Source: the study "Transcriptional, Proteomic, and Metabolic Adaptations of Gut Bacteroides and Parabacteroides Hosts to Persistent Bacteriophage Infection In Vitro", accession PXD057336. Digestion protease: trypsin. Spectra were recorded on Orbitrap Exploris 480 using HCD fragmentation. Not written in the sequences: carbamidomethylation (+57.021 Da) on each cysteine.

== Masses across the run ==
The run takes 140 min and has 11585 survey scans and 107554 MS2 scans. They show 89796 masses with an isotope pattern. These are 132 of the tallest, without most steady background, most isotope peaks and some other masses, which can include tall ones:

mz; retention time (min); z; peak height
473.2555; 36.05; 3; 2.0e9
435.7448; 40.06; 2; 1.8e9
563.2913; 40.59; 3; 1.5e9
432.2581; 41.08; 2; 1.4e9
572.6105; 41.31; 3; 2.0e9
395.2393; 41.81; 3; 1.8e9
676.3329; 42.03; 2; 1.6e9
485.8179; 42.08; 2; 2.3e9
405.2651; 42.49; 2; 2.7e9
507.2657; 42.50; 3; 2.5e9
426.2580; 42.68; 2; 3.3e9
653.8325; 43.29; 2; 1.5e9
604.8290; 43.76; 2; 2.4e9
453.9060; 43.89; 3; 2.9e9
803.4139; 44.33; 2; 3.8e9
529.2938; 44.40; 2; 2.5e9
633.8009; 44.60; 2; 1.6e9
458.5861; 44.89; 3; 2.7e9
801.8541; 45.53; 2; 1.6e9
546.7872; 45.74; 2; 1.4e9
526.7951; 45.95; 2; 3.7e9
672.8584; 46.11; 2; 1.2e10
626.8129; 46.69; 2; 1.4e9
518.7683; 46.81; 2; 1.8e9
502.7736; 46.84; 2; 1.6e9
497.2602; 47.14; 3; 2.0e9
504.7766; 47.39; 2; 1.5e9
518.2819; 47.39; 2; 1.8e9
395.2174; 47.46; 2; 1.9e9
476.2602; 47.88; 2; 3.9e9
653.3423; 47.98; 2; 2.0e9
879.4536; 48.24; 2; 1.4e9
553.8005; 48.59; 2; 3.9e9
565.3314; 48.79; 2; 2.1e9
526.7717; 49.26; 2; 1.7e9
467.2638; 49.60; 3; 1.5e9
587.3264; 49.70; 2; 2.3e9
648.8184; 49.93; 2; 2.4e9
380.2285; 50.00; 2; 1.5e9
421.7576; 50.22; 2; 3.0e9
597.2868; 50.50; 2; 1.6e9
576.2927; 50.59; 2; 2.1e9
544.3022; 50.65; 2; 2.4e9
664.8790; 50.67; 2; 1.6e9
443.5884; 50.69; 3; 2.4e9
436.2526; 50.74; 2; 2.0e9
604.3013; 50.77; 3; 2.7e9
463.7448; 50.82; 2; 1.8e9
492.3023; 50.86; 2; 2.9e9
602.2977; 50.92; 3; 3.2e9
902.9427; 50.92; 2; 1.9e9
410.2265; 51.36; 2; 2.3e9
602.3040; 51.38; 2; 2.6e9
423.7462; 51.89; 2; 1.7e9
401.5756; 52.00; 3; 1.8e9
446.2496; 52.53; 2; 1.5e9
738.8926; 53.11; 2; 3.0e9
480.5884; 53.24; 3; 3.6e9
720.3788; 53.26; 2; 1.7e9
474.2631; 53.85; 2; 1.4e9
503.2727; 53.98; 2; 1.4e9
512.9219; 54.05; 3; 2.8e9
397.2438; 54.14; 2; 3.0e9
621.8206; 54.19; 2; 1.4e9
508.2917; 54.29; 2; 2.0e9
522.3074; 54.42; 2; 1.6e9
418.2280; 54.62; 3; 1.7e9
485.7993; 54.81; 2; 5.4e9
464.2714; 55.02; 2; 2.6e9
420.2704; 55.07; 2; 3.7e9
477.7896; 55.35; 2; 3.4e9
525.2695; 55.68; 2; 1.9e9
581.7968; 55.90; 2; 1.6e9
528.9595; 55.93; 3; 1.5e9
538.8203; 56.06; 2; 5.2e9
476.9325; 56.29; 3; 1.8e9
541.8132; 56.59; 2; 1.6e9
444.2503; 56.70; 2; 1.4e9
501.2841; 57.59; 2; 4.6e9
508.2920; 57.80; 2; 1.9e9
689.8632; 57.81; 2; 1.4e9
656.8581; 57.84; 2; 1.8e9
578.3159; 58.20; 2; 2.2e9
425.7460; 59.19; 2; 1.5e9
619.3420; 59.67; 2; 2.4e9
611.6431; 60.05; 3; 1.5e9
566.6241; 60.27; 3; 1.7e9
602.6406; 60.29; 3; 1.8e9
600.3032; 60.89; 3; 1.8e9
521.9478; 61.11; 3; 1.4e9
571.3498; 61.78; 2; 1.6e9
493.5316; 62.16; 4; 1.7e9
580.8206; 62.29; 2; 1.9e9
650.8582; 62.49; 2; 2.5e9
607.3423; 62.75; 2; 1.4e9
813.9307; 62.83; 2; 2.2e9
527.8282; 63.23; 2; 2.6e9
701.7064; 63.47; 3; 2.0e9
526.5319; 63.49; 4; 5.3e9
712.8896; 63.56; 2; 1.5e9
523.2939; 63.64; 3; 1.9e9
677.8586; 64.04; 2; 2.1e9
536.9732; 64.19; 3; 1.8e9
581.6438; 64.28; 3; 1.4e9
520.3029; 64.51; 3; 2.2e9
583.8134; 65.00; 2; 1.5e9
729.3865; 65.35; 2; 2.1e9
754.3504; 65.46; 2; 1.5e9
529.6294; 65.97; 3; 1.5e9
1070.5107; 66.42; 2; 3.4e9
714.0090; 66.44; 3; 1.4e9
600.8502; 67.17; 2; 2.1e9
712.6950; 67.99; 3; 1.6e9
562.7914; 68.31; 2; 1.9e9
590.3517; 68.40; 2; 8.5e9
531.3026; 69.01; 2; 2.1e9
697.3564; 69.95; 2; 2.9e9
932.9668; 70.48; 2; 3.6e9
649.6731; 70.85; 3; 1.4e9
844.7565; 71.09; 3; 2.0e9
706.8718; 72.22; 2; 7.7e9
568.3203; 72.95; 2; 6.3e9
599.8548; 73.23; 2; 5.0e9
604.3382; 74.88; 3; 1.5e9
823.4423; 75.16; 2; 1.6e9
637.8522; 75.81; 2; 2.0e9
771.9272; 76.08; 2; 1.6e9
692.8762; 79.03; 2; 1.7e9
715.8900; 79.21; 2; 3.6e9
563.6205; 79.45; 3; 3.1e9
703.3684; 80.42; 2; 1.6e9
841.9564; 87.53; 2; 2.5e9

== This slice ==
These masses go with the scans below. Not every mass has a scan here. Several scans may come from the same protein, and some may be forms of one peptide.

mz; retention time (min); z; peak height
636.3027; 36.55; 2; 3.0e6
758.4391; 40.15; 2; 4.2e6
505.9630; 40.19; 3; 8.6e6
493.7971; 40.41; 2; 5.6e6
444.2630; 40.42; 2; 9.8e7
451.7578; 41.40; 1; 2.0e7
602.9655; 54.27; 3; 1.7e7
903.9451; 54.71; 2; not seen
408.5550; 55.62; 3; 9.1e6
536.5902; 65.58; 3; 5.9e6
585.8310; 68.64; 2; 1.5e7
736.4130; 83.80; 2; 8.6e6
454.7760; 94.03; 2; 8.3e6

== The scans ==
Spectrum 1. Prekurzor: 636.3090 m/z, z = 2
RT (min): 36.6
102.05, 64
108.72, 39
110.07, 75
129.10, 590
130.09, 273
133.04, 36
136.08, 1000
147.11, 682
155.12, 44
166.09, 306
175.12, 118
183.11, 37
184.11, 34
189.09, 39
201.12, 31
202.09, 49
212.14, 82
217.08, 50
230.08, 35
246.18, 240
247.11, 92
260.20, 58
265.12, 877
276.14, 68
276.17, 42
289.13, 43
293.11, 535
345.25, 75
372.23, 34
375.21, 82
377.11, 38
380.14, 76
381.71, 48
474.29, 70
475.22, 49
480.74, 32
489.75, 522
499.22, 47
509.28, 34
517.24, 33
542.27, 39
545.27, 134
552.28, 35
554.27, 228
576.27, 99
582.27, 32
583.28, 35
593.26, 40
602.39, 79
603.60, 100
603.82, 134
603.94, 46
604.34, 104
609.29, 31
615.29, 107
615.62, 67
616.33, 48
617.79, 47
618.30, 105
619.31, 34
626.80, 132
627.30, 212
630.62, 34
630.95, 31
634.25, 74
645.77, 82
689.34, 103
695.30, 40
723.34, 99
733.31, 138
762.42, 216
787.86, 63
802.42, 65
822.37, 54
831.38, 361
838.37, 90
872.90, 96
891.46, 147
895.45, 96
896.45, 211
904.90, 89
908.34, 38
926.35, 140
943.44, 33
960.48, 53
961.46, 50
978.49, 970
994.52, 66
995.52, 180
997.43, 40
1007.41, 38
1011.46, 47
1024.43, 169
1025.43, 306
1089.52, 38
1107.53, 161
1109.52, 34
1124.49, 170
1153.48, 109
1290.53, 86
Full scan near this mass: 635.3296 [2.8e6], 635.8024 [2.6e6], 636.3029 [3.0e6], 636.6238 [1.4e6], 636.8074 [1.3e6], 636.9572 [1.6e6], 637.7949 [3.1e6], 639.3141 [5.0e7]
Leading candidate: STGSHLHFETR, leaning
From: LysM peptidoglycan-binding domain-containing protein (DWX27_21475, A0A3E4I7M8, Bacteroides intestinalis), if the peptide is right
Explained peaks: 627.30 (p-H2O++) | 175.12 (y1) | 689.34 (y5) | 110.07 (imm(H)) | 802.42 (y6) | 102.05 (imm(E)) | 276.17 (y2) | 189.09 (b2) | 542.27 (y9++) | 583.28 (b6) | 552.28 (y4)

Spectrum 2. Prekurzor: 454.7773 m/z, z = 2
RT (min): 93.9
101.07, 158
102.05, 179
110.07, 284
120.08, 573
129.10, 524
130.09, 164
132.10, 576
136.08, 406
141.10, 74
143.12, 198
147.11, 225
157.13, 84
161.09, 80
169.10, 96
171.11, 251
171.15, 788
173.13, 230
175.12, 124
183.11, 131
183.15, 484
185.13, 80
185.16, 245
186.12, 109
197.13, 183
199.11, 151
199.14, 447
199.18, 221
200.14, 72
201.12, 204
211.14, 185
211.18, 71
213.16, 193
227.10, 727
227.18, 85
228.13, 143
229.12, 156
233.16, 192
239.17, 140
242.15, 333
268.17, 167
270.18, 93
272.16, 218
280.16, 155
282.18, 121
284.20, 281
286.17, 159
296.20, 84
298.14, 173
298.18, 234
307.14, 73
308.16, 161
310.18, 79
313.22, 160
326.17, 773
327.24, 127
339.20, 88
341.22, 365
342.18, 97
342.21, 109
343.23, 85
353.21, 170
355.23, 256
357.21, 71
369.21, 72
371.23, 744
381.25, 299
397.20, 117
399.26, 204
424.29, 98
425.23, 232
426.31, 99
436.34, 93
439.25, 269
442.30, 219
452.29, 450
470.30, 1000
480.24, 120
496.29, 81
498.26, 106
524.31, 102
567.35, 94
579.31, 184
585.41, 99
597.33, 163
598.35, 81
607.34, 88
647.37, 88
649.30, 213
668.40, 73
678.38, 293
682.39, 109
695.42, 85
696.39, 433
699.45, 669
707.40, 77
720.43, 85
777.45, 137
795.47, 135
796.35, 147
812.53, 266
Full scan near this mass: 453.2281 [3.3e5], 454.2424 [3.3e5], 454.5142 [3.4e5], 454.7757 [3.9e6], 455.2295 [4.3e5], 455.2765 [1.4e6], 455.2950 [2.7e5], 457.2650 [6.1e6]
Leading candidate: unknown

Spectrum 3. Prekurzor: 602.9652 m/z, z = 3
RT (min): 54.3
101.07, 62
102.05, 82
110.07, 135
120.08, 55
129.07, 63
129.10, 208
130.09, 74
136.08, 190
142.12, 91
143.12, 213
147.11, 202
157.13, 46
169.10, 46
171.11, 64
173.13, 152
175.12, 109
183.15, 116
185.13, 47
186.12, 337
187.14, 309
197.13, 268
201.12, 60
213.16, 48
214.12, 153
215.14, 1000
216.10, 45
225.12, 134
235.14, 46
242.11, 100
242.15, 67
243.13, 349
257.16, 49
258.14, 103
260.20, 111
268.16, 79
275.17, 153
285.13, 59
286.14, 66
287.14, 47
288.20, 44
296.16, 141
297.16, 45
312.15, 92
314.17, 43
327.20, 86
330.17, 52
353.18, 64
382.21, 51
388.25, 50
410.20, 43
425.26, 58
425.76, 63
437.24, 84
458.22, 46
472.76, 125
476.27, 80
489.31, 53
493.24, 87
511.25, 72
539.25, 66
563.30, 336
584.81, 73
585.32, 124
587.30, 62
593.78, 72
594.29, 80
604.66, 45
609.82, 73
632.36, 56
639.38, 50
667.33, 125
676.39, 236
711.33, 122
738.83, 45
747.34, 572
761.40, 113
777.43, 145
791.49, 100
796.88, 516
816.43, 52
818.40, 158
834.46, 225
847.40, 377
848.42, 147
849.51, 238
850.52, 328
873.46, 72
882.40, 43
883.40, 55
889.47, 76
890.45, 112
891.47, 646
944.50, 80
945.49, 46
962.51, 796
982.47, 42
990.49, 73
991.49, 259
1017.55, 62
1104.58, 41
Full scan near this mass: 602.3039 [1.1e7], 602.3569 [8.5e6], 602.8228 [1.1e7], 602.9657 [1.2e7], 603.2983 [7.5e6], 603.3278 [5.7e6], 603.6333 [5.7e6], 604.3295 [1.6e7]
Leading candidate: ITVCDNSGAKEALCIR, leaning; alternatively LTVCDNSGAKEALCIR, doubtful
The I/L forms fit the peaks equally well.
From: Large ribosomal subunit protein uL14 (rplN, A0A139L2W5, Bacteroides intestinalis)
Explained peaks (first sequence): 215.14 (b2) | 747.34 (y13++) | 796.88 (y14++) | 847.40 (y15++) | 187.14 (a2) | 197.13 (b2-H2O) | 667.33 (y12++) | 761.40 (y6) | 175.12 (y1) | 102.05 (imm(E)) | 609.82 (y11++) | 1017.55 (y9) | 216.10 (internal-SGA) | 738.83 (y13-NH3++) | 288.20 (y2) | 1104.58 (y10)
Looks chimeric with: ELAGGTISSEIK (2+), giving 147.11 (y1) | 243.13 (b2) | 260.20 (y2) | 314.17 (b3) | 476.27 (y4) | 563.30 (y5) | 676.39 (y6) | 777.43 (y7) | 834.46 (y8) | 891.47 (y9) | 962.51 (y10)

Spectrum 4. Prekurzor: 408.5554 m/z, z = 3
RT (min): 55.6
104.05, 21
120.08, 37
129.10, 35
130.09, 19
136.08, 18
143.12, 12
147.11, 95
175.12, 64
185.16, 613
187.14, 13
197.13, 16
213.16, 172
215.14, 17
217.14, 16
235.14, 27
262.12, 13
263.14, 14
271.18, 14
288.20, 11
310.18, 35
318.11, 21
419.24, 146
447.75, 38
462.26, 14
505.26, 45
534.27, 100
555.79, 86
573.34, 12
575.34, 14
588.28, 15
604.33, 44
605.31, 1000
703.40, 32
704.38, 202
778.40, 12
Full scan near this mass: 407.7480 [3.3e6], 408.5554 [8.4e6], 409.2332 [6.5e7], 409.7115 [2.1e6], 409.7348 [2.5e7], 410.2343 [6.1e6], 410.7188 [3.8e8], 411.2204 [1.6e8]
Leading candidate: ITDVFGYRPR, fairly confident
From: LysM peptidoglycan-binding domain-containing protein (DWX27_21475, A0A3E4I7M8, Bacteroides intestinalis)
Explained peaks: 555.79 (y9++) | 175.12 (y1) | 505.26 (y8++) | 447.75 (y7++) | 120.08 (imm(F)) | 136.08 (imm(Y)) | 215.14 (b2) | 197.13 (b2-H2O) | 187.14 (a2) | 778.40 (y6-NH3)

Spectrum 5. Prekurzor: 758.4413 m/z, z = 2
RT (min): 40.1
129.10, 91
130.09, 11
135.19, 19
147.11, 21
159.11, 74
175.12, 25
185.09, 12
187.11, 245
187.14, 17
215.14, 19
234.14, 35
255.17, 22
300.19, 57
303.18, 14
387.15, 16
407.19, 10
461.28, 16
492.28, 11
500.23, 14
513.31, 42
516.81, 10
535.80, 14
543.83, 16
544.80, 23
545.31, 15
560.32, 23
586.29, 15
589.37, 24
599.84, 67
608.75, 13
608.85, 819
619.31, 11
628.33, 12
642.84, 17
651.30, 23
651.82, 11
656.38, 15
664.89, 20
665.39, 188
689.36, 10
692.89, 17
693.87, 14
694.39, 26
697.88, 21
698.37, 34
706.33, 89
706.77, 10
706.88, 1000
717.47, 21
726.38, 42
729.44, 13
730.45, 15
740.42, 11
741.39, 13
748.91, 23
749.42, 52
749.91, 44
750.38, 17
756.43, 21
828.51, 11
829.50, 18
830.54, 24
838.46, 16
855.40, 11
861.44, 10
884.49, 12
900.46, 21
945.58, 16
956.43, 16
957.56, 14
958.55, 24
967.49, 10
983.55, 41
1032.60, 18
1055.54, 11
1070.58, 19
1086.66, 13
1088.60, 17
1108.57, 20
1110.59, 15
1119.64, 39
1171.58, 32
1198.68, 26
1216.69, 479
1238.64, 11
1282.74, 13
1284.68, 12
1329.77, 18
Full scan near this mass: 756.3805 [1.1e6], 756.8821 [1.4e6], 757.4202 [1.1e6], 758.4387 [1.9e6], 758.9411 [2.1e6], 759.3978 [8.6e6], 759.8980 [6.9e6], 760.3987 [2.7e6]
Leading candidate: SVIPSSDIKKGAVSK, confident
From: Large ribosomal subunit protein uL14 (rplN, A0A139L2W5, Bacteroides intestinalis)
Explained peaks: 608.85 (y12++) | 1216.69 (y12) | 187.11 (b2) | 665.39 (y13++) | 129.10 (y1-H2O) | 159.11 (a2) | 599.84 (y12-H2O++) | 300.19 (b3) | 1119.64 (y11) | 234.14 (y2) | 1198.68 (y12-H2O) | 830.54 (y8) | 589.37 (y6) | 560.32 (y11++) | 147.11 (y1) | 1329.77 (y13) | 1032.60 (y10) | 461.28 (y5) | 387.15 (internal-PSSD) | 656.38 (y13-H2O++) | 500.23 (internal-PSSDI) | 1282.74 (b13) | 628.33 (internal-PSSDIK) | 185.09 (internal-PS) | 130.09 (y1-NH3) | 516.81 (y10++)

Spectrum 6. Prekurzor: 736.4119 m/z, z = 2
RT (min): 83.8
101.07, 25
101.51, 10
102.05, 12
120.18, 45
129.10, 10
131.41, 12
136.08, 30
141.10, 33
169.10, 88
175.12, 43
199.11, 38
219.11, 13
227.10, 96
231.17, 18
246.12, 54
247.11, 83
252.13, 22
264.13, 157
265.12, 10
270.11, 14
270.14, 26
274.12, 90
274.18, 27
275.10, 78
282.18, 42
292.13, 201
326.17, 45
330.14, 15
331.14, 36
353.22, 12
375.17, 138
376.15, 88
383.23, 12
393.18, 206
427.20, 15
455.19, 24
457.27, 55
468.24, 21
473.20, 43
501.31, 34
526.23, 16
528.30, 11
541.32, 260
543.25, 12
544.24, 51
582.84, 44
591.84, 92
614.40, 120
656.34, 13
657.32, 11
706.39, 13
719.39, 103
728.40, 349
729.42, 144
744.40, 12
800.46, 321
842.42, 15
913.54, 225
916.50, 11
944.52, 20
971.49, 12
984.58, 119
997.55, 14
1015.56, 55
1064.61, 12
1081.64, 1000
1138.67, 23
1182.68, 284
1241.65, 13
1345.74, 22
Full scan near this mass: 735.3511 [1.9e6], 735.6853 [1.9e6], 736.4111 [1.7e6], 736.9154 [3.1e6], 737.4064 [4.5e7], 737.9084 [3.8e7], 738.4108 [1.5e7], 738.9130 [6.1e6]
Leading candidate: ATNMKVVSLAPEVL, fairly confident
From: Large ribosomal subunit protein uL14 (rplN, A0A139L2W5, Bacteroides intestinalis)
Explained peaks: 457.27 (y4) | 1015.56 (b10) | 944.52 (b9) | 231.17 (y2) | 997.55 (b10-H2O) | 270.11 (b3-NH3) | 1241.65 (b12) | 102.05 (imm(E)) | 744.40 (b7) | 528.30 (y5)
Looks chimeric with: QYTPALADLNIVR (2+), giving 175.12 (y1) | 274.18 (y2) | 292.13 (b2) | 393.18 (b3) | 501.31 (y4) | 614.40 (y5) | 729.42 (y6) | 800.46 (y7) | 913.54 (y8) | 984.58 (y9) | 1081.64 (y10) | 1182.68 (y11) | 1345.74 (y12)

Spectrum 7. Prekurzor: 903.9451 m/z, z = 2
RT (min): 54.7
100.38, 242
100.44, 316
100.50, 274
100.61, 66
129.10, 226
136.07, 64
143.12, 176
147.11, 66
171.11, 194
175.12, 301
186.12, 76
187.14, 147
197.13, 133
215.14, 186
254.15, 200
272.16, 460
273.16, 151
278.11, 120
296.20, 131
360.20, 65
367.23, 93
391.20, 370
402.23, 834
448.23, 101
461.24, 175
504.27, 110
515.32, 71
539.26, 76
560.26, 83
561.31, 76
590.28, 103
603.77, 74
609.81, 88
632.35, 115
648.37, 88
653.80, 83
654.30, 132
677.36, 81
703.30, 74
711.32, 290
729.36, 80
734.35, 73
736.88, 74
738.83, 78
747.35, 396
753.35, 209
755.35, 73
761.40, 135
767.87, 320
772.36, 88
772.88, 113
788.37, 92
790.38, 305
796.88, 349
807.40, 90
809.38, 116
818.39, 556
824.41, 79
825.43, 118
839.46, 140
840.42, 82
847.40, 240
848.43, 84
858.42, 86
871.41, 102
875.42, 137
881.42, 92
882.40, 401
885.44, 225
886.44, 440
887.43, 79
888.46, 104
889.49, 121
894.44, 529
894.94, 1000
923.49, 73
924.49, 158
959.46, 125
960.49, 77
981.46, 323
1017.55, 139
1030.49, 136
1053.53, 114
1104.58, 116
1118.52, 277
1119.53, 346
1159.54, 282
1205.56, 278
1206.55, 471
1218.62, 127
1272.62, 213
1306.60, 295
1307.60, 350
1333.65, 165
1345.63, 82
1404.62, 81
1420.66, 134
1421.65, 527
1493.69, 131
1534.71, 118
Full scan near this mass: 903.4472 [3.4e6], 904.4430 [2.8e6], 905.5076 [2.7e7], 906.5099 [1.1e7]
Leading candidate: ITVCDNSGAKEALCIR, leaning; alternatively LTVCDNSGAKEALCIR, doubtful
The I/L forms fit the peaks equally well.
From: Large ribosomal subunit protein uL14 (rplN, A0A139L2W5, Bacteroides intestinalis)
Explained peaks (first sequence): 894.94 (p-H2O++) | 747.35 (y13++) | 796.88 (y14++) | 175.12 (y1) | 847.40 (y15++) | 215.14 (b2) | 1333.65 (y12) | 187.14 (a2) | 1017.55 (y9) | 761.40 (y6) | 197.13 (b2-H2O) | 296.20 (b3-H2O) | 1493.69 (y13) | 1218.62 (y11) | 889.49 (y7) | 1104.58 (y10) | 632.35 (y5) | 448.23 (y3) | 788.37 (y14-NH3++) | 609.81 (y11++) | 738.83 (y13-NH3++) | 561.31 (y4) | 703.30 (b6)

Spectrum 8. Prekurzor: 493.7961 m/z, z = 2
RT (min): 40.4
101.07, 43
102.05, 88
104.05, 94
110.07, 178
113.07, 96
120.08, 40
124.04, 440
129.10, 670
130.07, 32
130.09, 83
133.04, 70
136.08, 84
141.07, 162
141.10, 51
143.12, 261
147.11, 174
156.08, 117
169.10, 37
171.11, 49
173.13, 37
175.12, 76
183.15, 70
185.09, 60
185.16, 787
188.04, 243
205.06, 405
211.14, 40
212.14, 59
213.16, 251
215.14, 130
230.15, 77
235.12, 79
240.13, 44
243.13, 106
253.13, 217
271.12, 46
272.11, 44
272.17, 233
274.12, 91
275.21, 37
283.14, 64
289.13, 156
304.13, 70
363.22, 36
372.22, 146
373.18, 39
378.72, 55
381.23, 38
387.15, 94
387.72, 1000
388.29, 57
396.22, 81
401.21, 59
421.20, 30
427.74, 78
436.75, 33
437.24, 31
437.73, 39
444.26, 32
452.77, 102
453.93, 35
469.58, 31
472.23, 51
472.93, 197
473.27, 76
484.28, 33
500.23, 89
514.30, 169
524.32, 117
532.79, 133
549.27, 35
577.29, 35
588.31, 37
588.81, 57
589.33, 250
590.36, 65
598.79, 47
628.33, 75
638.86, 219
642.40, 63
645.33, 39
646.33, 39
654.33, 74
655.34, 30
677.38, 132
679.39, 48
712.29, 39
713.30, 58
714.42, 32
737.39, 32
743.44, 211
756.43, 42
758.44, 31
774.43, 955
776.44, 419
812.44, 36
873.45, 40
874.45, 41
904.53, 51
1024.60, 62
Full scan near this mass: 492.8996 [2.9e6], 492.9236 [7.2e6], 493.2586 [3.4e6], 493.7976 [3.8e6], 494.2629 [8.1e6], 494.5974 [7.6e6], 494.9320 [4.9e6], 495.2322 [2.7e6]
Leading candidate: VIPSSDIKK, confident
From: Large ribosomal subunit protein uL14 (rplN, A0A139L2W5, Bacteroides intestinalis)
Explained peaks: 387.72 (y7++) | 774.43 (y7) | 185.16 (a2) | 129.10 (y1-H2O) | 213.16 (b2) | 147.11 (y1) | 677.38 (y6) | 387.15 (internal-PSSD) | 500.23 (internal-PSSDI) | 130.09 (y1-NH3) | 628.33 (internal-PSSDIK) | 590.36 (y5) | 388.29 (y3) | 378.72 (y7-H2O++) | 275.21 (y2) | 444.26 (y8++)

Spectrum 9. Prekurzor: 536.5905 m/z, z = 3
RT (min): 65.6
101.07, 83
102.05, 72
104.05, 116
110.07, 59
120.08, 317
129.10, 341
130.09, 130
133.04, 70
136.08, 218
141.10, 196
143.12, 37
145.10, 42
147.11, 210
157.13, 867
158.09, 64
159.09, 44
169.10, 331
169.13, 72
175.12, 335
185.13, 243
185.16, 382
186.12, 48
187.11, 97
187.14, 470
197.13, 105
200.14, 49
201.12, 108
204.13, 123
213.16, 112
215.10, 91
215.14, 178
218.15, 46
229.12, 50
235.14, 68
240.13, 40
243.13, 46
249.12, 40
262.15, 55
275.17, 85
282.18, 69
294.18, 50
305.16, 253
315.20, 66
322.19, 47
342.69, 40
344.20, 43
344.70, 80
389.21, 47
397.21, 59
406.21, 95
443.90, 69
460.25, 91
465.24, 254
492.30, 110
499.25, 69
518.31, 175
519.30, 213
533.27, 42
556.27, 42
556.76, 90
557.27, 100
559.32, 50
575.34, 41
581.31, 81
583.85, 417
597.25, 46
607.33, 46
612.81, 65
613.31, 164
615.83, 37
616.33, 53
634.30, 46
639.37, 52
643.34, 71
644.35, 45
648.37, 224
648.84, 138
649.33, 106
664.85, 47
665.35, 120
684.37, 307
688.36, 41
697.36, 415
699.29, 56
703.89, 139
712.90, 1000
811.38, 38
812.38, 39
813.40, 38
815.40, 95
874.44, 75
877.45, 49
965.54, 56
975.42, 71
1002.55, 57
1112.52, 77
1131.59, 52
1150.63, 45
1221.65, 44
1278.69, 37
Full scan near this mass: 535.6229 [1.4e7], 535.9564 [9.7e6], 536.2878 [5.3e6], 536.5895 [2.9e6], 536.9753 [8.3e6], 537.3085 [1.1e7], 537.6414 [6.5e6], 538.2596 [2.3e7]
Leading candidate: VDLTGFCMPTTHTK, fairly confident
From: LysM peptidoglycan-binding domain-containing protein (DWX27_21475, A0A3E4I7M8, Bacteroides intestinalis)
Explained peaks: 129.10 (y1-H2O) | 120.08 (imm(F)) | 684.37 (y6) | 147.11 (y1) | 130.09 (y1-NH3) | 104.05 (imm(M)) | 187.11 (a2) | 815.40 (y7) | 215.10 (b2) | 133.04 (imm(C(cam))) | 110.07 (imm(H)) | 342.69 (y6++)
Looks chimeric with: AIEEPLRQIVANAGK (3+), giving 185.13 (b2) | 204.13 (y2) | 275.17 (y3) | 389.21 (y4) | 460.25 (y5) | 559.32 (y6)

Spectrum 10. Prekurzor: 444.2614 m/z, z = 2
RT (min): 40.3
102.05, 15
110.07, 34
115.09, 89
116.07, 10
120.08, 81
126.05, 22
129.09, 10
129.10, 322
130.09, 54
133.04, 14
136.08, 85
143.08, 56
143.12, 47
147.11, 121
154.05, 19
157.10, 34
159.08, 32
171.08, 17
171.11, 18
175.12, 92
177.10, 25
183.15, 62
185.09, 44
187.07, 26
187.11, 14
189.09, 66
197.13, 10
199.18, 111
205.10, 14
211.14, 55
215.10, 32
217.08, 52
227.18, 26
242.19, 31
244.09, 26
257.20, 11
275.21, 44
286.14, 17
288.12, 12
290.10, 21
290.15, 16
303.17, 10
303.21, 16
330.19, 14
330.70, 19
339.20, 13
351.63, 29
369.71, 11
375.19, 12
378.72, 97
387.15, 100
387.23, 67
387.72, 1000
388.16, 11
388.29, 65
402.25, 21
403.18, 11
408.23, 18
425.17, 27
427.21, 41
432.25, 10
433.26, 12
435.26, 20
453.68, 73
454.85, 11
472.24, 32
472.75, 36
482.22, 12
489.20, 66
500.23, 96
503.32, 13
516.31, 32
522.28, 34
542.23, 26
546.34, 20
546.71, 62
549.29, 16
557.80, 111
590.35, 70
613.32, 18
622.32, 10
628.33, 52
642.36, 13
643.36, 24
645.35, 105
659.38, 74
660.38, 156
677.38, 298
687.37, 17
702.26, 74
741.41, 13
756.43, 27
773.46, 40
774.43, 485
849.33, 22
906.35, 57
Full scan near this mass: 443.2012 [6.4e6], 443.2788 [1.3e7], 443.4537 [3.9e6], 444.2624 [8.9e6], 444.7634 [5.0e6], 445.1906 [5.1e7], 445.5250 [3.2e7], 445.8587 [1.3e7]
Against scan 8, this peptide measures about 99.07 Da lighter. The two peak together, so the shorter may have broken off the longer in the ion source. Shared peaks include scan 8's y1, y2, y3, y5, y6, y7 and y7++.
Leading candidate: IPSSDIKK, confident
From: Large ribosomal subunit protein uL14 (rplN, A0A139L2W5, Bacteroides intestinalis)
Explained peaks: 387.72 (y7++) | 774.43 (y7) | 129.10 (y1-H2O) | 677.38 (y6) | 147.11 (y1) | 387.15 (internal-PSSD) | 378.72 (y7-H2O++) | 500.23 (b5) | 590.35 (y5) | 388.29 (y3) | 183.15 (a2) | 211.14 (b2) | 130.09 (y1-NH3) | 628.33 (internal-PSSDIK) | 185.09 (internal-PS) | 275.21 (y2) | 157.10 (internal-PS-CO) | 472.24 (a5) | 242.19 (internal-IK) | 756.43 (y7-H2O) | 290.10 (internal-SSD) | 435.26 (p-H2O++) | 613.32 (b6) | 330.19 (y6-H2O++) | 339.20 (y6++) | 503.32 (y4) | 741.41 (b7) | 482.22 (b5-H2O) | 403.18 (internal-SSDI) | 257.20 (y2-H2O)

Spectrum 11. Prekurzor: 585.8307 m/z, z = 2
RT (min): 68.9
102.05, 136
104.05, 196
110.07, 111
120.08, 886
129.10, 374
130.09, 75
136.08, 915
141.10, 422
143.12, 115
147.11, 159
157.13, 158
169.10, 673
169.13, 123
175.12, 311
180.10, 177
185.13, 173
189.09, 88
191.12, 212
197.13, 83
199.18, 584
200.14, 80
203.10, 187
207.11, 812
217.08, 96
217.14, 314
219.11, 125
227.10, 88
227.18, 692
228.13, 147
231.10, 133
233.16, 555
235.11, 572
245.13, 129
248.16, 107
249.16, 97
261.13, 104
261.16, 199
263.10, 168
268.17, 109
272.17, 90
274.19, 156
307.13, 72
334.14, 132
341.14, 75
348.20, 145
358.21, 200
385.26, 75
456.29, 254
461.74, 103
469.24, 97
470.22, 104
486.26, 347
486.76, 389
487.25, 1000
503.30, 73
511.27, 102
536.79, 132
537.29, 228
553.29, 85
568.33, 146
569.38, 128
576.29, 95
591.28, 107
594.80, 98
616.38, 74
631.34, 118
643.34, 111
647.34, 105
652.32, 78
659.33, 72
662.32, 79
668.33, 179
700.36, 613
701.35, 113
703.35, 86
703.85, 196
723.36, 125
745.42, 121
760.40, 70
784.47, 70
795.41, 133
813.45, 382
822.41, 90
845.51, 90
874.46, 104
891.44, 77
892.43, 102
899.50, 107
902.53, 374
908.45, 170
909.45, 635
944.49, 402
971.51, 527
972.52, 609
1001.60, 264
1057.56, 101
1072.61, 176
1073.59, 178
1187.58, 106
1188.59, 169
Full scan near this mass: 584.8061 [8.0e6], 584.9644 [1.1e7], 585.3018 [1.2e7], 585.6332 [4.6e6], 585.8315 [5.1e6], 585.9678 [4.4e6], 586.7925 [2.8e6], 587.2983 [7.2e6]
Leading candidate: ILMLGGVPENK, confident
From: DNA protection during starvation protein (dps, A0A6N2WZ62, Bacteroides intestinalis)
Explained peaks: 487.25 (y4) | 227.18 (b2) | 700.36 (y7) | 199.18 (a2) | 944.49 (y9) | 813.45 (y8) | 129.10 (y1-H2O) | 358.21 (b3) | 261.16 (y2) | 104.05 (imm(M)) | 147.11 (y1) | 228.13 (internal-LGG) | 102.05 (imm(E)) | 643.34 (y6) | 470.22 (y4-NH3) | 1057.56 (y10) | 469.24 (y4-H2O) | 341.14 (internal-PEN) | 130.09 (y1-NH3)

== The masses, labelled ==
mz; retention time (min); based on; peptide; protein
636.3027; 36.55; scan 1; STGSHLHFETR (uncertain); LysM peptidoglycan-binding domain-containing protein (A0A3E4I7M8), if the peptide is right
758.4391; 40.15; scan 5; SVIPSSDIKKGAVSK; rplN
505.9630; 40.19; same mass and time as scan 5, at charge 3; SVIPSSDIKKGAVSK; rplN
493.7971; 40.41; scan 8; VIPSSDIKK; rplN
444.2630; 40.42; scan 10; IPSSDIKK; rplN
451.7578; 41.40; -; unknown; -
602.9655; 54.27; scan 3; ITVCDNSGAKEALCIR (I or L uncertain); rplN
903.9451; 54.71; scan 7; ITVCDNSGAKEALCIR (I or L uncertain); rplN
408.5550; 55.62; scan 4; ITDVFGYRPR; LysM peptidoglycan-binding domain-containing protein (A0A3E4I7M8)
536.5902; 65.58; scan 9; VDLTGFCMPTTHTK; LysM peptidoglycan-binding domain-containing protein (A0A3E4I7M8)
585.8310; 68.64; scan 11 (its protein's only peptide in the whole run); ILMLGGVPENK; dps (rests on one peptide)
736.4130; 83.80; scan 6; ATNMKVVSLAPEVL; rplN
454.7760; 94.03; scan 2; unknown; -

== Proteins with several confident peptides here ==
- Scans 3, 5, 6, 7, 8 and 10: 5 peptides of Large ribosomal subunit protein uL14 (rplN, A0A139L2W5, Bacteroides intestinalis). These scans cover residues 8-23, 45-59 and 108-121 of its 121 residues.
- Scans 4 and 9: 2 peptides of LysM peptidoglycan-binding domain-containing protein (DWX27_21475, A0A3E4I7M8, Bacteroides intestinalis). These scans cover residues 84-107 of its 289 residues. Scan 1 may belong here too.